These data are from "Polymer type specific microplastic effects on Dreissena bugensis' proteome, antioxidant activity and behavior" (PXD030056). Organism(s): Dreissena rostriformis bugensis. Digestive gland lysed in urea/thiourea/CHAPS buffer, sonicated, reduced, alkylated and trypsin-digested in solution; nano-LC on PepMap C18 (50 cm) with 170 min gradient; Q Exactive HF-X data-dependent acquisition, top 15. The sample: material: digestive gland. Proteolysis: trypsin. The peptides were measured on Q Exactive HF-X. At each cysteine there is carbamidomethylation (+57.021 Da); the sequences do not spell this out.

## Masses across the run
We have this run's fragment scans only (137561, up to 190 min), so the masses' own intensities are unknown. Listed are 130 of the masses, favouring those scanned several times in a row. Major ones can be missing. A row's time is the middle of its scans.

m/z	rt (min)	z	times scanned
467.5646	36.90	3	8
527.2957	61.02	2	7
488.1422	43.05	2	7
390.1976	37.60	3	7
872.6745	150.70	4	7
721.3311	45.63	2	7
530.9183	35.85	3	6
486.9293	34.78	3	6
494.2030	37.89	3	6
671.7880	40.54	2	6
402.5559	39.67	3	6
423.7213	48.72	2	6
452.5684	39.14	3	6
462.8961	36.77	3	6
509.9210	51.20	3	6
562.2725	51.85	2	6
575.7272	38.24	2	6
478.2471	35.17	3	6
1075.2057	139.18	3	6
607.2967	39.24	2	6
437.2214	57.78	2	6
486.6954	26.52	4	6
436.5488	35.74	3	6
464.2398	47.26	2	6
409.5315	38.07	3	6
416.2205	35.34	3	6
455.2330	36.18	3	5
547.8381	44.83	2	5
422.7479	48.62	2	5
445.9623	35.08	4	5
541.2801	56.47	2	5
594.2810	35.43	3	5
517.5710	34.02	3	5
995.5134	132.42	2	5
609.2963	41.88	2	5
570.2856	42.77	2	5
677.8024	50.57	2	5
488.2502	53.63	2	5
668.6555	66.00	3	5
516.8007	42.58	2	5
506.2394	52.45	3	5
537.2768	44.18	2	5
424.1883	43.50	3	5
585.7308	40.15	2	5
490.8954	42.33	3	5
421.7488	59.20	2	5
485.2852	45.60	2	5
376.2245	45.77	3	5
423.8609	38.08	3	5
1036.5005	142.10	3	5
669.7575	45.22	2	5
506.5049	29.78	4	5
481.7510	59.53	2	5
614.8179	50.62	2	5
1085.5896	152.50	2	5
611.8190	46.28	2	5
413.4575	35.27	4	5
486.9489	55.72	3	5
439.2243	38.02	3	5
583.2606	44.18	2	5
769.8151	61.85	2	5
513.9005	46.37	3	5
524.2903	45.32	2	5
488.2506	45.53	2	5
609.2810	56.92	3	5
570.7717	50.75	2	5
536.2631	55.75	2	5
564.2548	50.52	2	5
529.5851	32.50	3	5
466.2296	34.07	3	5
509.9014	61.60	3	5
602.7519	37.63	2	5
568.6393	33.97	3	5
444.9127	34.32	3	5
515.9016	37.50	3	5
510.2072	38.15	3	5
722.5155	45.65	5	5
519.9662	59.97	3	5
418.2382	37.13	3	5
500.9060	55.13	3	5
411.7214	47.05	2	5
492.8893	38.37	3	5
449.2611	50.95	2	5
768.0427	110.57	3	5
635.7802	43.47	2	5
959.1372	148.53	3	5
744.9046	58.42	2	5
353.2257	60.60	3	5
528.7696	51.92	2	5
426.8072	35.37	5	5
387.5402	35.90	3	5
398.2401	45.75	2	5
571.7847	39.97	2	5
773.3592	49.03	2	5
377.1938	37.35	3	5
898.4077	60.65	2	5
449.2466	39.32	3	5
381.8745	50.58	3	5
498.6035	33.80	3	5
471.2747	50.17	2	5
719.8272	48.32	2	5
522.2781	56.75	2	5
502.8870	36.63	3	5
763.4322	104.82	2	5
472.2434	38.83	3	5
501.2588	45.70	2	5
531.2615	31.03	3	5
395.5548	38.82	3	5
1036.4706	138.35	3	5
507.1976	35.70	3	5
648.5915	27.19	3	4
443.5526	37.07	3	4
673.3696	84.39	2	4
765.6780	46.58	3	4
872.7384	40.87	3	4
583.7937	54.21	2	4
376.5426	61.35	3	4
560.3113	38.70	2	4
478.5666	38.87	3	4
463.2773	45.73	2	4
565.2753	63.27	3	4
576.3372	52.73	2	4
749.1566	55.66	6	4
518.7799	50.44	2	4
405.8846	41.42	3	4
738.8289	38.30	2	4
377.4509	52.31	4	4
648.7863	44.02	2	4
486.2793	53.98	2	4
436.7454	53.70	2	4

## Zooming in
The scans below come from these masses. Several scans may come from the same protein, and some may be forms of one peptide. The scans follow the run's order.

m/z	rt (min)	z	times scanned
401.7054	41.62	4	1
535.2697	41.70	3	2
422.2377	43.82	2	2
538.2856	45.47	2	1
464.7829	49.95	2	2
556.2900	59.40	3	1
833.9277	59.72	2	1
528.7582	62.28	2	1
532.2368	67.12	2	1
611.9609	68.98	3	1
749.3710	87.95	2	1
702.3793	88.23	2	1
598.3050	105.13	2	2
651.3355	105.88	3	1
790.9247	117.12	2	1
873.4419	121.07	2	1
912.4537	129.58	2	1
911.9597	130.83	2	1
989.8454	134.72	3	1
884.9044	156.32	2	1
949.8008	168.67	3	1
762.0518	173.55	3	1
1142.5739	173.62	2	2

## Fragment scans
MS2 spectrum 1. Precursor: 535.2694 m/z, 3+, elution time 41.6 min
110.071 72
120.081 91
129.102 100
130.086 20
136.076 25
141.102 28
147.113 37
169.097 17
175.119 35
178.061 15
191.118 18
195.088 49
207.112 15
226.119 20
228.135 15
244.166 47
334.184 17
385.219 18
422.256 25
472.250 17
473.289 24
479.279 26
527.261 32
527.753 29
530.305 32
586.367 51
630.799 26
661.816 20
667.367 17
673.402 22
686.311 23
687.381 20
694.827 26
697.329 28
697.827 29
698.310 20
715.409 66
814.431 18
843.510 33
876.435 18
Peak labels: 147.11: y1 +K; 661.82: y12²⁺; 697.33: y13²⁺ +A; 129.10: y1-H2O; 130.09: y1-NH3; 110.07: immonium H; 697.83: y13²⁺ 13C
Interpretation: LPAGADNHCIIASHK (weak, 60%)
Source protein: Uncharacterized protein (DPMN_005099, A0A9D4RTK6, Dreissena polymorpha), if the peptide is right

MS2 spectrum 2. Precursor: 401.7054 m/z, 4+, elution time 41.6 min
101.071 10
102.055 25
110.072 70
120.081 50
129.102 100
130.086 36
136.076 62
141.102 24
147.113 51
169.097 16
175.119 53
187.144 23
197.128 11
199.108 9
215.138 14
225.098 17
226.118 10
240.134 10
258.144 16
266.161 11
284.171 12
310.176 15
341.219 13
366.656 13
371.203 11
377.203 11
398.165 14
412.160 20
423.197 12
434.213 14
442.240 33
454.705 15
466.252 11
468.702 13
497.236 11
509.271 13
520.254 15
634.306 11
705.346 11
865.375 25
Peak labels: 147.11: y1 +K; 284.17: y2 +H; 371.20: y3 +S; 442.24: y4 +A; 468.70: b9²⁺; 129.10: y1-H2O; 130.09: y1-NH3; 266.16: y2-H2O; 226.12: internal PAG; 110.07: immonium H
Interpretation: LPAGADNHCIIASHK (strong, 90%)
Source protein: Uncharacterized protein (DPMN_005099, A0A9D4RTK6, Dreissena polymorpha)

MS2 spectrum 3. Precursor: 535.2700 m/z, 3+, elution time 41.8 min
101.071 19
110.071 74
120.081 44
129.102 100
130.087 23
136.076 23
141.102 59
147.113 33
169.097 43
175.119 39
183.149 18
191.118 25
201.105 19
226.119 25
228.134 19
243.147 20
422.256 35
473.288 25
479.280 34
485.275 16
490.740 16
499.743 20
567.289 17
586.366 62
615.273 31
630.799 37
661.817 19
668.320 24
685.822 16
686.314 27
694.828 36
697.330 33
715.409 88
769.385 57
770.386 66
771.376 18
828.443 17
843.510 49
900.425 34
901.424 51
Peak labels: 147.11: y1 +K; 828.44: y7; 661.82: y12²⁺; 697.33: y13²⁺ +A; 129.10: y1-H2O; 130.09: y1-NH3; 183.15: a2; 110.07: immonium H
Interpretation: LPAGADNHCIIASHK (strong, 90%)
Source protein: Uncharacterized protein (DPMN_005099, A0A9D4RTK6, Dreissena polymorpha)

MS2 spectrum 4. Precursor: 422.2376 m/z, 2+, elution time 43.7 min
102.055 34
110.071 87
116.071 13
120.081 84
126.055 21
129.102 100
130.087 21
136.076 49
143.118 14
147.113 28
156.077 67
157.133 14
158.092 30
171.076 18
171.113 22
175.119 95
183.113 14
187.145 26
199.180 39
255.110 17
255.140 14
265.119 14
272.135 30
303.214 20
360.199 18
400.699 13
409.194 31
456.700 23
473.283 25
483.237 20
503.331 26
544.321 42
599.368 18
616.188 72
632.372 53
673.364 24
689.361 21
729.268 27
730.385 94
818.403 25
Peak labels: 175.12: y1 +R; 360.20: y3 +NA; 473.28: y4 +L; 544.32: y5 +A; 673.36: y6 +E; 730.39: y7 +G; 171.11: b2 +LG; 158.09: y1-NH3; 143.12: a2; 102.06: immonium E
Interpretation: LGEALNAR (strong, 95%)
Source protein: Lysozyme (DPMN_081927, A0A9D3Y9S0, Dreissena polymorpha)

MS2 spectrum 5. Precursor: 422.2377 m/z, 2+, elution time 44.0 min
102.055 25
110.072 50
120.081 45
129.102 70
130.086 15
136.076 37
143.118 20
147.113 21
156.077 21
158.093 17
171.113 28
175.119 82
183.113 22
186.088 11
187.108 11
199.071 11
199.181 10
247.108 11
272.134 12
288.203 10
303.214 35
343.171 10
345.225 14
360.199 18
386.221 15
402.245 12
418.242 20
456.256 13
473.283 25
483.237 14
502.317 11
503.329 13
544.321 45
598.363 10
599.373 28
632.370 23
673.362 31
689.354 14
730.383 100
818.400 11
The same precursor as scan 4 and at about the same time. Shared peaks include scan 4's b2, y1, y3, y4, y5, y6 and y7.
Peak labels: 175.12: y1 +R; 360.20: y3 +NA; 473.28: y4 +L; 544.32: y5 +A; 673.36: y6 +E; 730.38: y7 +G; 171.11: b2 +LG; 158.09: y1-NH3; 343.17: y3-NH3; 456.26: y4-NH3; 143.12: a2; 102.06: immonium E
Interpretation: LGEALNAR (very strong, 98%)
Source protein: Lysozyme (DPMN_081927, A0A9D3Y9S0, Dreissena polymorpha)

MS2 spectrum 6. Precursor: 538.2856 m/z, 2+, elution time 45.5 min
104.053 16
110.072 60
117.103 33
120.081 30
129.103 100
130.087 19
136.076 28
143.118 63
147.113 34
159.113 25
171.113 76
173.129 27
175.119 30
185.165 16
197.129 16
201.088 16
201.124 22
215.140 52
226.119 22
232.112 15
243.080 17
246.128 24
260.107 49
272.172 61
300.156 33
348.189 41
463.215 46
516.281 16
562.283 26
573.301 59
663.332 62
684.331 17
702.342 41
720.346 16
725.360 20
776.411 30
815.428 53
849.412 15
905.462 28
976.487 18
Peak labels: 147.11: y1 +K; 348.19: y3 +NS; 463.22: y4 +D; 562.28: y5 +V; 663.33: y6 +T; 776.41: y7 +I; 905.46: y8 +E; 976.49: y9 +A; 171.11: b2 +VA; 300.16: b3 +E; 129.10: y1-H2O; 130.09: y1-NH3; 143.12: a2
Interpretation: VAEITVDNSK (very strong, 99%)
Source protein: Shootin-1 (DPMN_164136, A0A9D4IS27, Dreissena polymorpha)

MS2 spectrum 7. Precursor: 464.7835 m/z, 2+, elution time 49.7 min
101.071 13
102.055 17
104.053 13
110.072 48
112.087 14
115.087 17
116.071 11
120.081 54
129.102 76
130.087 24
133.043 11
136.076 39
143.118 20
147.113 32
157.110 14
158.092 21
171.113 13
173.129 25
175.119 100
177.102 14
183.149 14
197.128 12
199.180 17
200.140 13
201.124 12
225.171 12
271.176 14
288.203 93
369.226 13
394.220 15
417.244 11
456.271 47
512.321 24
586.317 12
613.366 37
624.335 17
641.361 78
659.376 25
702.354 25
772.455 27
Peak labels: 175.12: y1 +R; 288.20: y2 +I; 417.24: y3 +E; 659.38: y5 +LE; 772.46: y6 +L; 512.32: b4; 641.36: b5 +E; 157.11: y1-H2O; 158.09: y1-NH3; 271.18: y2-NH3; 624.34: b5-NH3; 613.37: a5; 456.27: precursor-NH3²⁺; 102.06: immonium E; 112.09: immonium R-NH3
Interpretation: RLLEEIR (strong, 95%)
Source protein: EF-hand domain-containing protein (DPMN_136685, A0A9D4G1B5, Dreissena polymorpha)

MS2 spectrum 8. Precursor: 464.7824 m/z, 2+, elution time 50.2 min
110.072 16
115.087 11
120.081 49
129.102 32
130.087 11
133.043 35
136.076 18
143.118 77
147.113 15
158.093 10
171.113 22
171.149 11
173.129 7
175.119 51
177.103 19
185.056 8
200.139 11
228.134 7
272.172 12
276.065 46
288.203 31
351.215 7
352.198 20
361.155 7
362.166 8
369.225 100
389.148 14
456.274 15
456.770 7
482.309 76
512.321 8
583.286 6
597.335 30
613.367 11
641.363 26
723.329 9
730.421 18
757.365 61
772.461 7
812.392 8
Same precursor as scan 7. The peaks in common include that scan's b4, b5, y1, y2 and y6.
Peak labels: 175.12: y1 +R; 288.20: y2 +I; 772.46: y6; 512.32: b4; 641.36: b5 +E; 158.09: y1-NH3; 613.37: a5; 456.27: precursor-NH3²⁺
Interpretation: RLLEEIR (strong, 95%)
Source protein: EF-hand domain-containing protein (DPMN_136685, A0A9D4G1B5, Dreissena polymorpha)

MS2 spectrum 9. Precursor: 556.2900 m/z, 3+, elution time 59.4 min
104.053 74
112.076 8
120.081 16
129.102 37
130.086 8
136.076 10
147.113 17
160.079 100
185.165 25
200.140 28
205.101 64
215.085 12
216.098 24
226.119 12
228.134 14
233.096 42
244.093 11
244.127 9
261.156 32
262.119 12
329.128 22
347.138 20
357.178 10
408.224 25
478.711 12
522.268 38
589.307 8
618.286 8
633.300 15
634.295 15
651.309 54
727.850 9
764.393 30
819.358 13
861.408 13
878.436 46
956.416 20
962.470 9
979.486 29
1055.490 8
Peak labels: 589.31: y5; 819.36: y7 +DD; 956.42: y8 +H; 478.71: y8²⁺; 1055.49: y9 +V; 727.85: y13²⁺; 185.17: a2
Interpretation: VLGQTLVHDDSVNNR (strong, 90%)
Source protein: Uncharacterized protein (DPMN_005099, A0A9D4RTK6, Dreissena polymorpha)

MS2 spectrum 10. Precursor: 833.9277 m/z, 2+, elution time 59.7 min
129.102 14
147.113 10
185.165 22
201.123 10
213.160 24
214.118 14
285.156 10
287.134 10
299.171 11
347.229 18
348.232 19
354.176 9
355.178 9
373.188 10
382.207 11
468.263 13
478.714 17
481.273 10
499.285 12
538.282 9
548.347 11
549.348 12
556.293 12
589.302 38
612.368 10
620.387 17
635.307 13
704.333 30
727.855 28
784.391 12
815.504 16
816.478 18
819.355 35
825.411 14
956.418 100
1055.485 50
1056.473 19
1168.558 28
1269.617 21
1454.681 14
The same neutral mass as scan 9, at another charge and at about the same time. The peaks in common include scan 9's y5, y7, y8, y8²⁺, y9 and y13²⁺.
Peak labels: 589.30: y5; 704.33: y6 +D; 819.36: y7 +D; 956.42: y8 +H; 478.71: y8²⁺; 1055.49: y9 +V; 1168.56: y10 +L; 1269.62: y11 +T; 635.31: y11²⁺; 1454.68: y13 +GQ; 727.86: y13²⁺; 784.39: y14²⁺ +L; 213.16: b2 +VL; 499.29: b5 +GQT; 612.37: b6 +L; 481.27: b5-H2O; 185.17: a2; 825.41: precursor-NH3²⁺; 214.12: internal VN; 287.13: internal GQT; 299.17: internal LGQ
Interpretation: VLGQTLVHDDSVNNR (very strong, 99%)
Source protein: Uncharacterized protein (DPMN_005099, A0A9D4RTK6, Dreissena polymorpha)

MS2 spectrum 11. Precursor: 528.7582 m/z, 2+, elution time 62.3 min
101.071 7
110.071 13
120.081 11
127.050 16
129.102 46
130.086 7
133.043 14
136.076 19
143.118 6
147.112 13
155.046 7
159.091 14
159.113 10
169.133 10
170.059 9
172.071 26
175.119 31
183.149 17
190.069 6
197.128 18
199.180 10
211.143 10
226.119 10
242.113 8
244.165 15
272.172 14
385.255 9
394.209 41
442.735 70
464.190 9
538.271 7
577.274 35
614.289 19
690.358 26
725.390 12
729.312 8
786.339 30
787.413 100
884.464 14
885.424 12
Peak labels: 175.12: y1 +R; 464.19: y3 +CE; 577.27: y4 +L; 690.36: y5 +I; 787.41: y6 +P; 394.21: y6²⁺; 884.46: y7 +P; 442.74: y7²⁺; 155.05: b2-H2O; 242.11: a3; 183.15: internal PI-CO; 211.14: internal PI; 133.04: immonium C(cam)
Interpretation: GDPPILCER (very strong, 99%)
Source protein: Uncharacterized protein (DPMN_005099, A0A9D4RTK6, Dreissena polymorpha)

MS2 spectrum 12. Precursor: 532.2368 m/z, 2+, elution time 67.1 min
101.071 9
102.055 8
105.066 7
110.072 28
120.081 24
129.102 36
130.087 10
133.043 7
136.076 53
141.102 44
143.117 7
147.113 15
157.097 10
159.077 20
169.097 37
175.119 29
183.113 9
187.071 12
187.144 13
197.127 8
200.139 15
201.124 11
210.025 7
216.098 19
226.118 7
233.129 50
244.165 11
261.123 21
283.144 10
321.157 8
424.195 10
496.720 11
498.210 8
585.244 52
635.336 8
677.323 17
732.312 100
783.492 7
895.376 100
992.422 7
Peak labels: 175.12: y1 +R; 498.21: y3 +CY; 585.24: y4 +S; 732.31: y5 +F; 895.38: y6 +Y; 992.42: y7 +P; 496.72: y7²⁺; 169.10: b2 +AP; 321.16: y2-NH3; 141.10: a2; 233.13: internal PY-CO; 261.12: internal PY; 120.08: immonium F; 133.04: immonium C(cam); 136.08: immonium Y
Interpretation: APYFSCYR (very strong, 99%)
Source protein: EF-hand domain-containing protein (DPMN_136685, A0A9D4G1B5, Dreissena polymorpha)

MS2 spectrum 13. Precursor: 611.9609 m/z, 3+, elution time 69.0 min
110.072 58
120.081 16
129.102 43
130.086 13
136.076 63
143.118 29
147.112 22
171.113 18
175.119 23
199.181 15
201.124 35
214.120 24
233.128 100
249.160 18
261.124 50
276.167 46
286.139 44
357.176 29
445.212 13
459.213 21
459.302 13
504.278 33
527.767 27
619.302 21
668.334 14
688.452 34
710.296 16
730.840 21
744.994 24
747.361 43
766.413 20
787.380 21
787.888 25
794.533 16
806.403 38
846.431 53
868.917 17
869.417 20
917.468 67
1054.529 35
Peak labels: 147.11: y1 +K; 1054.53: y9; 527.77: y9²⁺; 129.10: y1-H2O; 130.09: y1-NH3; 136.08: immonium Y
Interpretation: ENEDKYTSLEAKYDK picked at isotope +1 (very weak, 30%) or PSSQAFLHCEVYGNPK (very weak, 5%)
Another sequence also explains some of the peaks.
Source protein: Shootin-1 (DPMN_164136, A0A9D4IS27, Dreissena polymorpha), if the peptide is right

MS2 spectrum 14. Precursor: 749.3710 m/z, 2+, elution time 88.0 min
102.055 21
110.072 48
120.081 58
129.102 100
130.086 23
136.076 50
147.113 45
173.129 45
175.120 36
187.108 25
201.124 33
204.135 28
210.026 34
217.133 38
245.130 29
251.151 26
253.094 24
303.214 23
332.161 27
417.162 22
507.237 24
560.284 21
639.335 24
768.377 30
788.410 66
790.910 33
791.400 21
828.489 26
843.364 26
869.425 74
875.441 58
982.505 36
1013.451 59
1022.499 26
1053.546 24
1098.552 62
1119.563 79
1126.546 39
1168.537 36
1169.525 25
Peak labels: 147.11: y1 +K; 639.34: y5; 768.38: y6 +E; 869.43: y7 +T; 982.51: y8 +L; 1053.55: y9 +A; 187.11: b2 +VS; 129.10: y1-H2O; 130.09: y1-NH3; 417.16: internal SEEA; 102.06: immonium E; 136.08: immonium Y
Interpretation: VSEEALTEYESLK (very strong, 99%)
Source protein: Shootin-1 (DPMN_164136, A0A9D4IS27, Dreissena polymorpha)

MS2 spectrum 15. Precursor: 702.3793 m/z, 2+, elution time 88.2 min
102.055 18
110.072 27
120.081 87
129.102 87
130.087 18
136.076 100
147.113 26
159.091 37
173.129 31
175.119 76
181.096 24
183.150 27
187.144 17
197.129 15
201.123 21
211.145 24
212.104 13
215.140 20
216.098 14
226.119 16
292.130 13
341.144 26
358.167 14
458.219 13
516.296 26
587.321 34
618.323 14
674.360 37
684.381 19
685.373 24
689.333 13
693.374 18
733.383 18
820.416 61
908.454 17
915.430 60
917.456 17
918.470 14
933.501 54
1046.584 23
Peak labels: 175.12: y1 +R; 733.38: y7; 820.42: y8 +S; 933.50: y9 +L; 1046.58: y10 +L; 216.10: b2 +QS; 341.14: b4-NH3; 693.37: precursor-H2O²⁺
Interpretation: QSAALLSSVVTGDR (strong, 90%)
Source protein: Shootin-1 (DPMN_164136, A0A9D4IS27, Dreissena polymorpha)

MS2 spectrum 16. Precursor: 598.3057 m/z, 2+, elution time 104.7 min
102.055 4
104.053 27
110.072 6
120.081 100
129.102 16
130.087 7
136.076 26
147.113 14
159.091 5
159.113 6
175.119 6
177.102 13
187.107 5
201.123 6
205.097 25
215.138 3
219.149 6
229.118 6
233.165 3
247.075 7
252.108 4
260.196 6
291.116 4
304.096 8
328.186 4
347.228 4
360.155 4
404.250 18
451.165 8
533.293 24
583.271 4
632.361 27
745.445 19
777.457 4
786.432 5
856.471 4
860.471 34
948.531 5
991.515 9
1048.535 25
Peak labels: 147.11: y1 +K; 260.20: y2 +L; 347.23: y3 +S; 404.25: y4 +G; 533.29: y5 +E; 632.36: y6 +V; 745.45: y7 +L; 860.47: y8 +D; 991.52: y9 +M; 1048.54: y10 +G; 205.10: b2 +FG; 451.17: b4 +MD; 129.10: y1-H2O; 130.09: y1-NH3; 177.10: a2; 201.12: internal SL; 229.12: internal DL; 247.08: internal MD; 304.10: internal GMD; 328.19: internal DLV; 102.06: immonium E; 104.05: immonium M; 120.08: immonium F
Interpretation: FGMDLVEGSLK (very strong, 99%)
Source protein: Uncharacterized protein (DPMN_005099, A0A9D4RTK6, Dreissena polymorpha)

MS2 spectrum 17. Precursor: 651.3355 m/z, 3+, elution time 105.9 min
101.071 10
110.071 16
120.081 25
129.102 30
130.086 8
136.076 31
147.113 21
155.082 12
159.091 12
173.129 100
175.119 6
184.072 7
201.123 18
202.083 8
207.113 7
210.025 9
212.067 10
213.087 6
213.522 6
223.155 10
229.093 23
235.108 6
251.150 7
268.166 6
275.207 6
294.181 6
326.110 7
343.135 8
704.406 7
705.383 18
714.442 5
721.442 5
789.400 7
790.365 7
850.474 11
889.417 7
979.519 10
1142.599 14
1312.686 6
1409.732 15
Peak labels: 147.11: y1 +K; 275.21: y2 +K; 721.44: y5 +WLF; 850.47: y6 +E; 979.52: y7 +E; 1142.60: y8 +Y; 1312.69: y10 +GL; 1409.73: y11 +P; 705.38: y11²⁺; 201.12: b2 +TV; 129.10: y1-H2O; 130.09: y1-NH3; 704.41: y5-NH3; 173.13: a2; 155.08: internal PG; 229.09: internal NN; 268.17: internal PGL; 343.14: internal NNN; 120.08: immonium F; 136.08: immonium Y; 159.09: immonium W
Interpretation: TVNNNPGLYEEWLFKK (very strong, 99%)
Source protein: Uncharacterized protein (DPMN_005099, A0A9D4RTK6, Dreissena polymorpha)

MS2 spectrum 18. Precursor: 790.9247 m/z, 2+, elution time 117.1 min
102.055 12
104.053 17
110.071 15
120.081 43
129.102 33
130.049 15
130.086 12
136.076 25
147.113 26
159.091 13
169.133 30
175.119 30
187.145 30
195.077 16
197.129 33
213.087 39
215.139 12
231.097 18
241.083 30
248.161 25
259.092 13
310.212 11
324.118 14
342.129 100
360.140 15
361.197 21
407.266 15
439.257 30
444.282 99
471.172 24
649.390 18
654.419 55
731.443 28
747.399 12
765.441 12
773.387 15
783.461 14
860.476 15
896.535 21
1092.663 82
Peak labels: 147.11: y1 +K; 248.16: y2 +T; 444.28: y4 +PV; 654.42: y6 +PI; 783.46: y7 +E; 1092.66: y10 +PVL; 130.05: b1 +[+42.0106]-S; 259.09: b2 +E; 360.14: b3 +T; 129.10: y1-H2O; 130.09: y1-NH3; 241.08: b2-H2O; 342.13: b3-H2O; 471.17: b4-H2O; 102.06: a1; 231.10: a2; 169.13: internal PV-CO; 197.13: internal PV; 310.21: internal PVL; 407.27: internal PIPV; 439.26: internal EPVL; 649.39: internal PVLEPI
Interpretation: [+42.0106]-SETEPVLEPIPVTK (very strong, 99%)
Source protein: Uncharacterized protein (DPMN_005099, A0A9D4RTK6, Dreissena polymorpha)

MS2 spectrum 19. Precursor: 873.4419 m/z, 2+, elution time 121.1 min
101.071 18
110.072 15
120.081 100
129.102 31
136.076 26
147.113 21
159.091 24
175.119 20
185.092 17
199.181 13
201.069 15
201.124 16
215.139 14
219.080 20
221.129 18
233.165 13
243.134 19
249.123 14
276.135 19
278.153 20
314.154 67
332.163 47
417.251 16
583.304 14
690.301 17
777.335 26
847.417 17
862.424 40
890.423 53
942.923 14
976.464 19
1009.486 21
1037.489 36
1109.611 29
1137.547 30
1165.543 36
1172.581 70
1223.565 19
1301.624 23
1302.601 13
Peak labels: 147.11: y1 +K; 583.30: y5; 847.42: y7 +TY; 976.46: y8 +E; 1172.58: y10 +PV; 1301.62: y11 +E; 219.08: b2 +MS; 332.16: b3 +L; 129.10: y1-H2O; 201.07: b2-H2O; 314.15: b3-H2O; 201.12: internal SL; 215.14: internal IE-CO; 221.13: internal TF-CO; 243.13: internal IE; 249.12: internal TF; 120.08: immonium F; 136.08: immonium Y
Interpretation: MSLIEPVETYTFSTK (strong, 90%)
Source protein: Uncharacterized protein (DPMN_005099, A0A9D4RTK6, Dreissena polymorpha)

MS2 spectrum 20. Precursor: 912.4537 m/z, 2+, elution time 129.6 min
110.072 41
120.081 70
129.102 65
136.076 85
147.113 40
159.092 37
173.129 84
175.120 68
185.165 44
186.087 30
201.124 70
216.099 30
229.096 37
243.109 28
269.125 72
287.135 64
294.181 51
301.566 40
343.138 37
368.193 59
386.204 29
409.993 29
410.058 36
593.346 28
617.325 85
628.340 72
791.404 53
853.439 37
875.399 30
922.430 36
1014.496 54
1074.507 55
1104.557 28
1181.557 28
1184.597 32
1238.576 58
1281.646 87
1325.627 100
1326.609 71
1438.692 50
Compared with scan 17, the neutral mass is about 128.09 Da lighter. Recurring here: scan 17's b2 and y1. Shifted by that mass: scan 17's y5 to 593.35 (y4 here), y8 to 1014.50 (y7 here), y10 to 1184.60 (y9 here), y11 to 1281.65 (y10 here).
Peak labels: 147.11: y1 +K; 294.18: y2 +F; 593.35: y4 +WL; 1014.50: y7 +YEE; 1184.60: y9 +GL; 1281.65: y10 +P; 201.12: b2 +TV; 129.10: y1-H2O; 173.13: a2; 269.13: internal NPG; 343.14: internal NNN; 120.08: immonium F; 136.08: immonium Y; 159.09: immonium W
Interpretation: TVNNNPGLYEEWLFK (strong, 95%)
Source protein: Uncharacterized protein (DPMN_005099, A0A9D4RTK6, Dreissena polymorpha)

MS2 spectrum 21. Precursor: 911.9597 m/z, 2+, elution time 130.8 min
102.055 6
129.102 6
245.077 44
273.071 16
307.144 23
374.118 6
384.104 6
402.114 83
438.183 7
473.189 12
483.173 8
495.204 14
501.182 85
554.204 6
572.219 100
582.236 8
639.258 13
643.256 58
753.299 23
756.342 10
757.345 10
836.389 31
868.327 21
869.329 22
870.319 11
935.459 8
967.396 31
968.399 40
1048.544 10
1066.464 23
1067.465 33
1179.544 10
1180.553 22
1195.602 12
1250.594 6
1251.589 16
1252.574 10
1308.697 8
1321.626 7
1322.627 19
Peak labels: 836.39: y7; 935.46: y8 +V; 1048.54: y9 +L; 1195.60: y10 +F; 1308.70: y11 +L; 102.06: immonium E
Interpretation: QGPTMLFLVPGNYETR (moderate, 80%)
Source protein: Uncharacterized protein (DPMN_005099, A0A9D4RTK6, Dreissena polymorpha), if the peptide is right

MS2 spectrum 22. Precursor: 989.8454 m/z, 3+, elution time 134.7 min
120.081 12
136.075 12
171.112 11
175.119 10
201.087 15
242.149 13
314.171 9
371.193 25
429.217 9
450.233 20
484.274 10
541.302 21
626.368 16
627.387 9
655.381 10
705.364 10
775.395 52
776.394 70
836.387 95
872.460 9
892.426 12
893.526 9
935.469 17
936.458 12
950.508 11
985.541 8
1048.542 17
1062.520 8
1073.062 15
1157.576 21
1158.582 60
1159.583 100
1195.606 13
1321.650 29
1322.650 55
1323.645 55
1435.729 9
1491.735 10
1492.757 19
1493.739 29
Peak labels: 175.12: y1 +R; 836.39: y7; 1048.54: y9 +LV; 1195.61: y10 +F; 1073.06: y19²⁺; 120.08: immonium F; 136.08: immonium Y
Interpretation: ATFTASIEPPKQGPTMLFLVPGNYETR picked at isotope +2 (weak, 60%)
Source protein: Uncharacterized protein (DPMN_005099, A0A9D4RTK6, Dreissena polymorpha), if the peptide is right

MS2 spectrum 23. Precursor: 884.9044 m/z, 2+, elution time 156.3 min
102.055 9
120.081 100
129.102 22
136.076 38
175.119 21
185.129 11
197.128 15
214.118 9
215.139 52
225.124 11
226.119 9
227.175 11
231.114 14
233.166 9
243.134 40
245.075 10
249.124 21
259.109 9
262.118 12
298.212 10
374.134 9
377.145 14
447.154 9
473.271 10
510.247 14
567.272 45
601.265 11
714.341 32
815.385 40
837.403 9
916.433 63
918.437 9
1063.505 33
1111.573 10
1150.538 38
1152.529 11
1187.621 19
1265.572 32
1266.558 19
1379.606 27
Peak labels: none
Interpretation: not identified

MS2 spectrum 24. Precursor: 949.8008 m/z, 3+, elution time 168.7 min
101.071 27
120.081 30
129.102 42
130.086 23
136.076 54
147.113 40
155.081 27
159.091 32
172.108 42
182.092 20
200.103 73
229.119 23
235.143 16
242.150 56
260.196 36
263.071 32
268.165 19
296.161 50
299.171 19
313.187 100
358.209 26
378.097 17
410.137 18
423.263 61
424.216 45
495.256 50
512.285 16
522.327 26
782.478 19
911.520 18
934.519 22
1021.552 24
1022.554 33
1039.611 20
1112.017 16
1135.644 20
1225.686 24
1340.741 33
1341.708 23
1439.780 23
Peak labels: 147.11: y1 +K; 260.20: y2 +L; 423.26: y3 +Y; 522.33: y4 +V; 782.48: y6 +FL; 911.52: y7 +E; 1039.61: y8 +K; 1225.69: y9 +W; 1340.74: y10 +D; 1439.78: y11 +V; 1112.02: y18²⁺; 200.10: b2 +QA; 313.19: b3 +L; 512.29: b5 +QA; 129.10: y1-H2O; 130.09: y1-NH3; 182.09: b2-H2O; 296.16: b3-NH3; 424.22: b4-NH3; 495.26: b5-NH3; 101.07: a1; 172.11: a2; 229.12: internal LD; 242.15: internal LQ; 263.07: internal DM[+15.9949]; 378.10: internal DM[+15.9949]D; 120.08: immonium F; 136.08: immonium Y; 159.09: immonium W
Interpretation: QALQALDM[+15.9949]DADGYVDWKEFLVYLK (very strong, 99%)
Source protein: EF-hand domain-containing protein (DPMN_136685, A0A9D4G1B5, Dreissena polymorpha)

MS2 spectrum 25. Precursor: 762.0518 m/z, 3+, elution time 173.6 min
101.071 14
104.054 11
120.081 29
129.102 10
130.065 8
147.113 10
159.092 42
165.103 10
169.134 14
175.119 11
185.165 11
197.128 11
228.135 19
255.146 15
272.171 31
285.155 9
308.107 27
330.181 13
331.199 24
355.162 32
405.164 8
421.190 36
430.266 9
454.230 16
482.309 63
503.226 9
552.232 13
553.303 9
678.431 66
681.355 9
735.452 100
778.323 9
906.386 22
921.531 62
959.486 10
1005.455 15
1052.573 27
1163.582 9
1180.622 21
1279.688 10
Peak labels: 175.12: y1 +R; 272.17: y2 +P; 482.31: y4 +PL; 678.43: y6 +PV; 735.45: y7 +G; 921.53: y8 +W; 1052.57: y9 +M; 1180.62: y10 +Q; 1279.69: y11 +V; 308.11: b2 +FC; 421.19: b3 +I; 552.23: b4 +M; 778.32: b6 +PE; 906.39: b7 +Q; 1005.46: b8 +V; 255.15: y2-NH3; 169.13: internal PV-CO; 197.13: internal PV; 228.14: internal QV; 355.16: internal PEQ; 405.16: internal CIM; 454.23: internal PEQV; 681.36: internal PEQVVQ; 101.07: immonium Q; 104.05: immonium M; 120.08: immonium F; 159.09: immonium W
Interpretation: FCIMPEQVVQMWGPVPLPR (very strong, 99%)
Source protein: Uncharacterized protein (DPMN_005099, A0A9D4RTK6, Dreissena polymorpha)

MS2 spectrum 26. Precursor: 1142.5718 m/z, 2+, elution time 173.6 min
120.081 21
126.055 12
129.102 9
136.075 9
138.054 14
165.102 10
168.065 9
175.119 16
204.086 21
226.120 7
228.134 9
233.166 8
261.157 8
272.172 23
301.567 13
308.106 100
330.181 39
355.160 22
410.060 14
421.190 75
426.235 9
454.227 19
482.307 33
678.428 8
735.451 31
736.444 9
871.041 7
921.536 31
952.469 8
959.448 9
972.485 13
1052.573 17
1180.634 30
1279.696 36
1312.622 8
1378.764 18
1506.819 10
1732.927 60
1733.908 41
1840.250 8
Same neutral mass as scan 25, at another charge and at about the same time. Shared peaks include scan 25's y2, y4, y6, y7, y8, y9, y10 and y11.
Peak labels: 175.12: y1 +R; 272.17: y2 +P; 482.31: y4 +PL; 678.43: y6 +PV; 735.45: y7 +G; 921.54: y8 +W; 1052.57: y9 +M; 1180.63: y10 +Q; 1279.70: y11 +V; 1378.76: y12 +V; 1506.82: y13 +Q; 1732.93: y15 +PE; 308.11: b2 +FC; 421.19: b3 +I; 228.13: internal QV; 355.16: internal PEQ; 454.23: internal PEQV; 120.08: immonium F
Interpretation: FCIMPEQVVQMWGPVPLPR (very strong, 99%)
Source protein: Uncharacterized protein (DPMN_005099, A0A9D4RTK6, Dreissena polymorpha)

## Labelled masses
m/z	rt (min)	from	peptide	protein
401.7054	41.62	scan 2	LPAGADNHCIIASHK	Uncharacterized protein (A0A9D4RTK6)
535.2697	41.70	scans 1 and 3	LPAGADNHCIIASHK	Uncharacterized protein (A0A9D4RTK6)
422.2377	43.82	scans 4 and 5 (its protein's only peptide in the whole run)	LGEALNAR	Lysozyme (A0A9D3Y9S0) (rests on one peptide)
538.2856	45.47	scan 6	VAEITVDNSK	Shootin-1 (A0A9D4IS27)
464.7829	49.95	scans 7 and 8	RLLEEIR	EF-hand domain-containing protein (A0A9D4G1B5)
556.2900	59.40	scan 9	VLGQTLVHDDSVNNR	Uncharacterized protein (A0A9D4RTK6)
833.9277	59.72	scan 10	VLGQTLVHDDSVNNR	Uncharacterized protein (A0A9D4RTK6)
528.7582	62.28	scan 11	GDPPILCER	Uncharacterized protein (A0A9D4RTK6)
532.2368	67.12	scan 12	APYFSCYR	EF-hand domain-containing protein (A0A9D4G1B5)
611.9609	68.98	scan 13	ENEDKYTSLEAKYDK picked at isotope +1 (only a guess)	Shootin-1 (A0A9D4IS27), if the peptide is right
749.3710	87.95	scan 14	VSEEALTEYESLK	Shootin-1 (A0A9D4IS27)
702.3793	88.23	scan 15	QSAALLSSVVTGDR	Shootin-1 (A0A9D4IS27)
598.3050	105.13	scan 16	FGMDLVEGSLK	Uncharacterized protein (A0A9D4RTK6)
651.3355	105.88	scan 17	TVNNNPGLYEEWLFKK	Uncharacterized protein (A0A9D4RTK6)
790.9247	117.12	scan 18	[+42.0106]-SETEPVLEPIPVTK	Uncharacterized protein (A0A9D4RTK6)
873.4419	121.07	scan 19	MSLIEPVETYTFSTK	Uncharacterized protein (A0A9D4RTK6)
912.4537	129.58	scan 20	TVNNNPGLYEEWLFK	Uncharacterized protein (A0A9D4RTK6)
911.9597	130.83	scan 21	QGPTMLFLVPGNYETR (uncertain)	Uncharacterized protein (A0A9D4RTK6), if the peptide is right
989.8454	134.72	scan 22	ATFTASIEPPKQGPTMLFLVPGNYETR picked at isotope +2 (uncertain)	Uncharacterized protein (A0A9D4RTK6), if the peptide is right
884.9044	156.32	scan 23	unassigned	-
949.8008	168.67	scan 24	QALQALDM[+15.9949]DADGYVDWKEFLVYLK	EF-hand domain-containing protein (A0A9D4G1B5)
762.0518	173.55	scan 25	FCIMPEQVVQMWGPVPLPR	Uncharacterized protein (A0A9D4RTK6)
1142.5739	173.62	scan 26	FCIMPEQVVQMWGPVPLPR	Uncharacterized protein (A0A9D4RTK6)

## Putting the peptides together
- Scans 2, 3, 9, 10, 11, 16, 17, 18, 19, 20, 25 and 26: 9 peptides of Uncharacterized protein (DPMN_005099, A0A9D4RTK6, Dreissena polymorpha). These scans cover residues 2-15, 457-467, 474-489, 764-778, 812-835 and 988-1021 of its 1021 residues. Scans 1, 21 and 22 may belong here too.
- Scans 6, 14 and 15: 3 peptides of Shootin-1 (DPMN_164136, A0A9D4IS27, Dreissena polymorpha). These scans cover residues 224-236, 253-262 and 266-279 of its 514 residues. Scan 13 may belong here too.
- Scans 7, 8, 12 and 24: 3 peptides of EF-hand domain-containing protein (DPMN_136685, A0A9D4G1B5, Dreissena polymorpha). These scans cover residues 77-83, 112-119 and 125-148 of its 189 residues.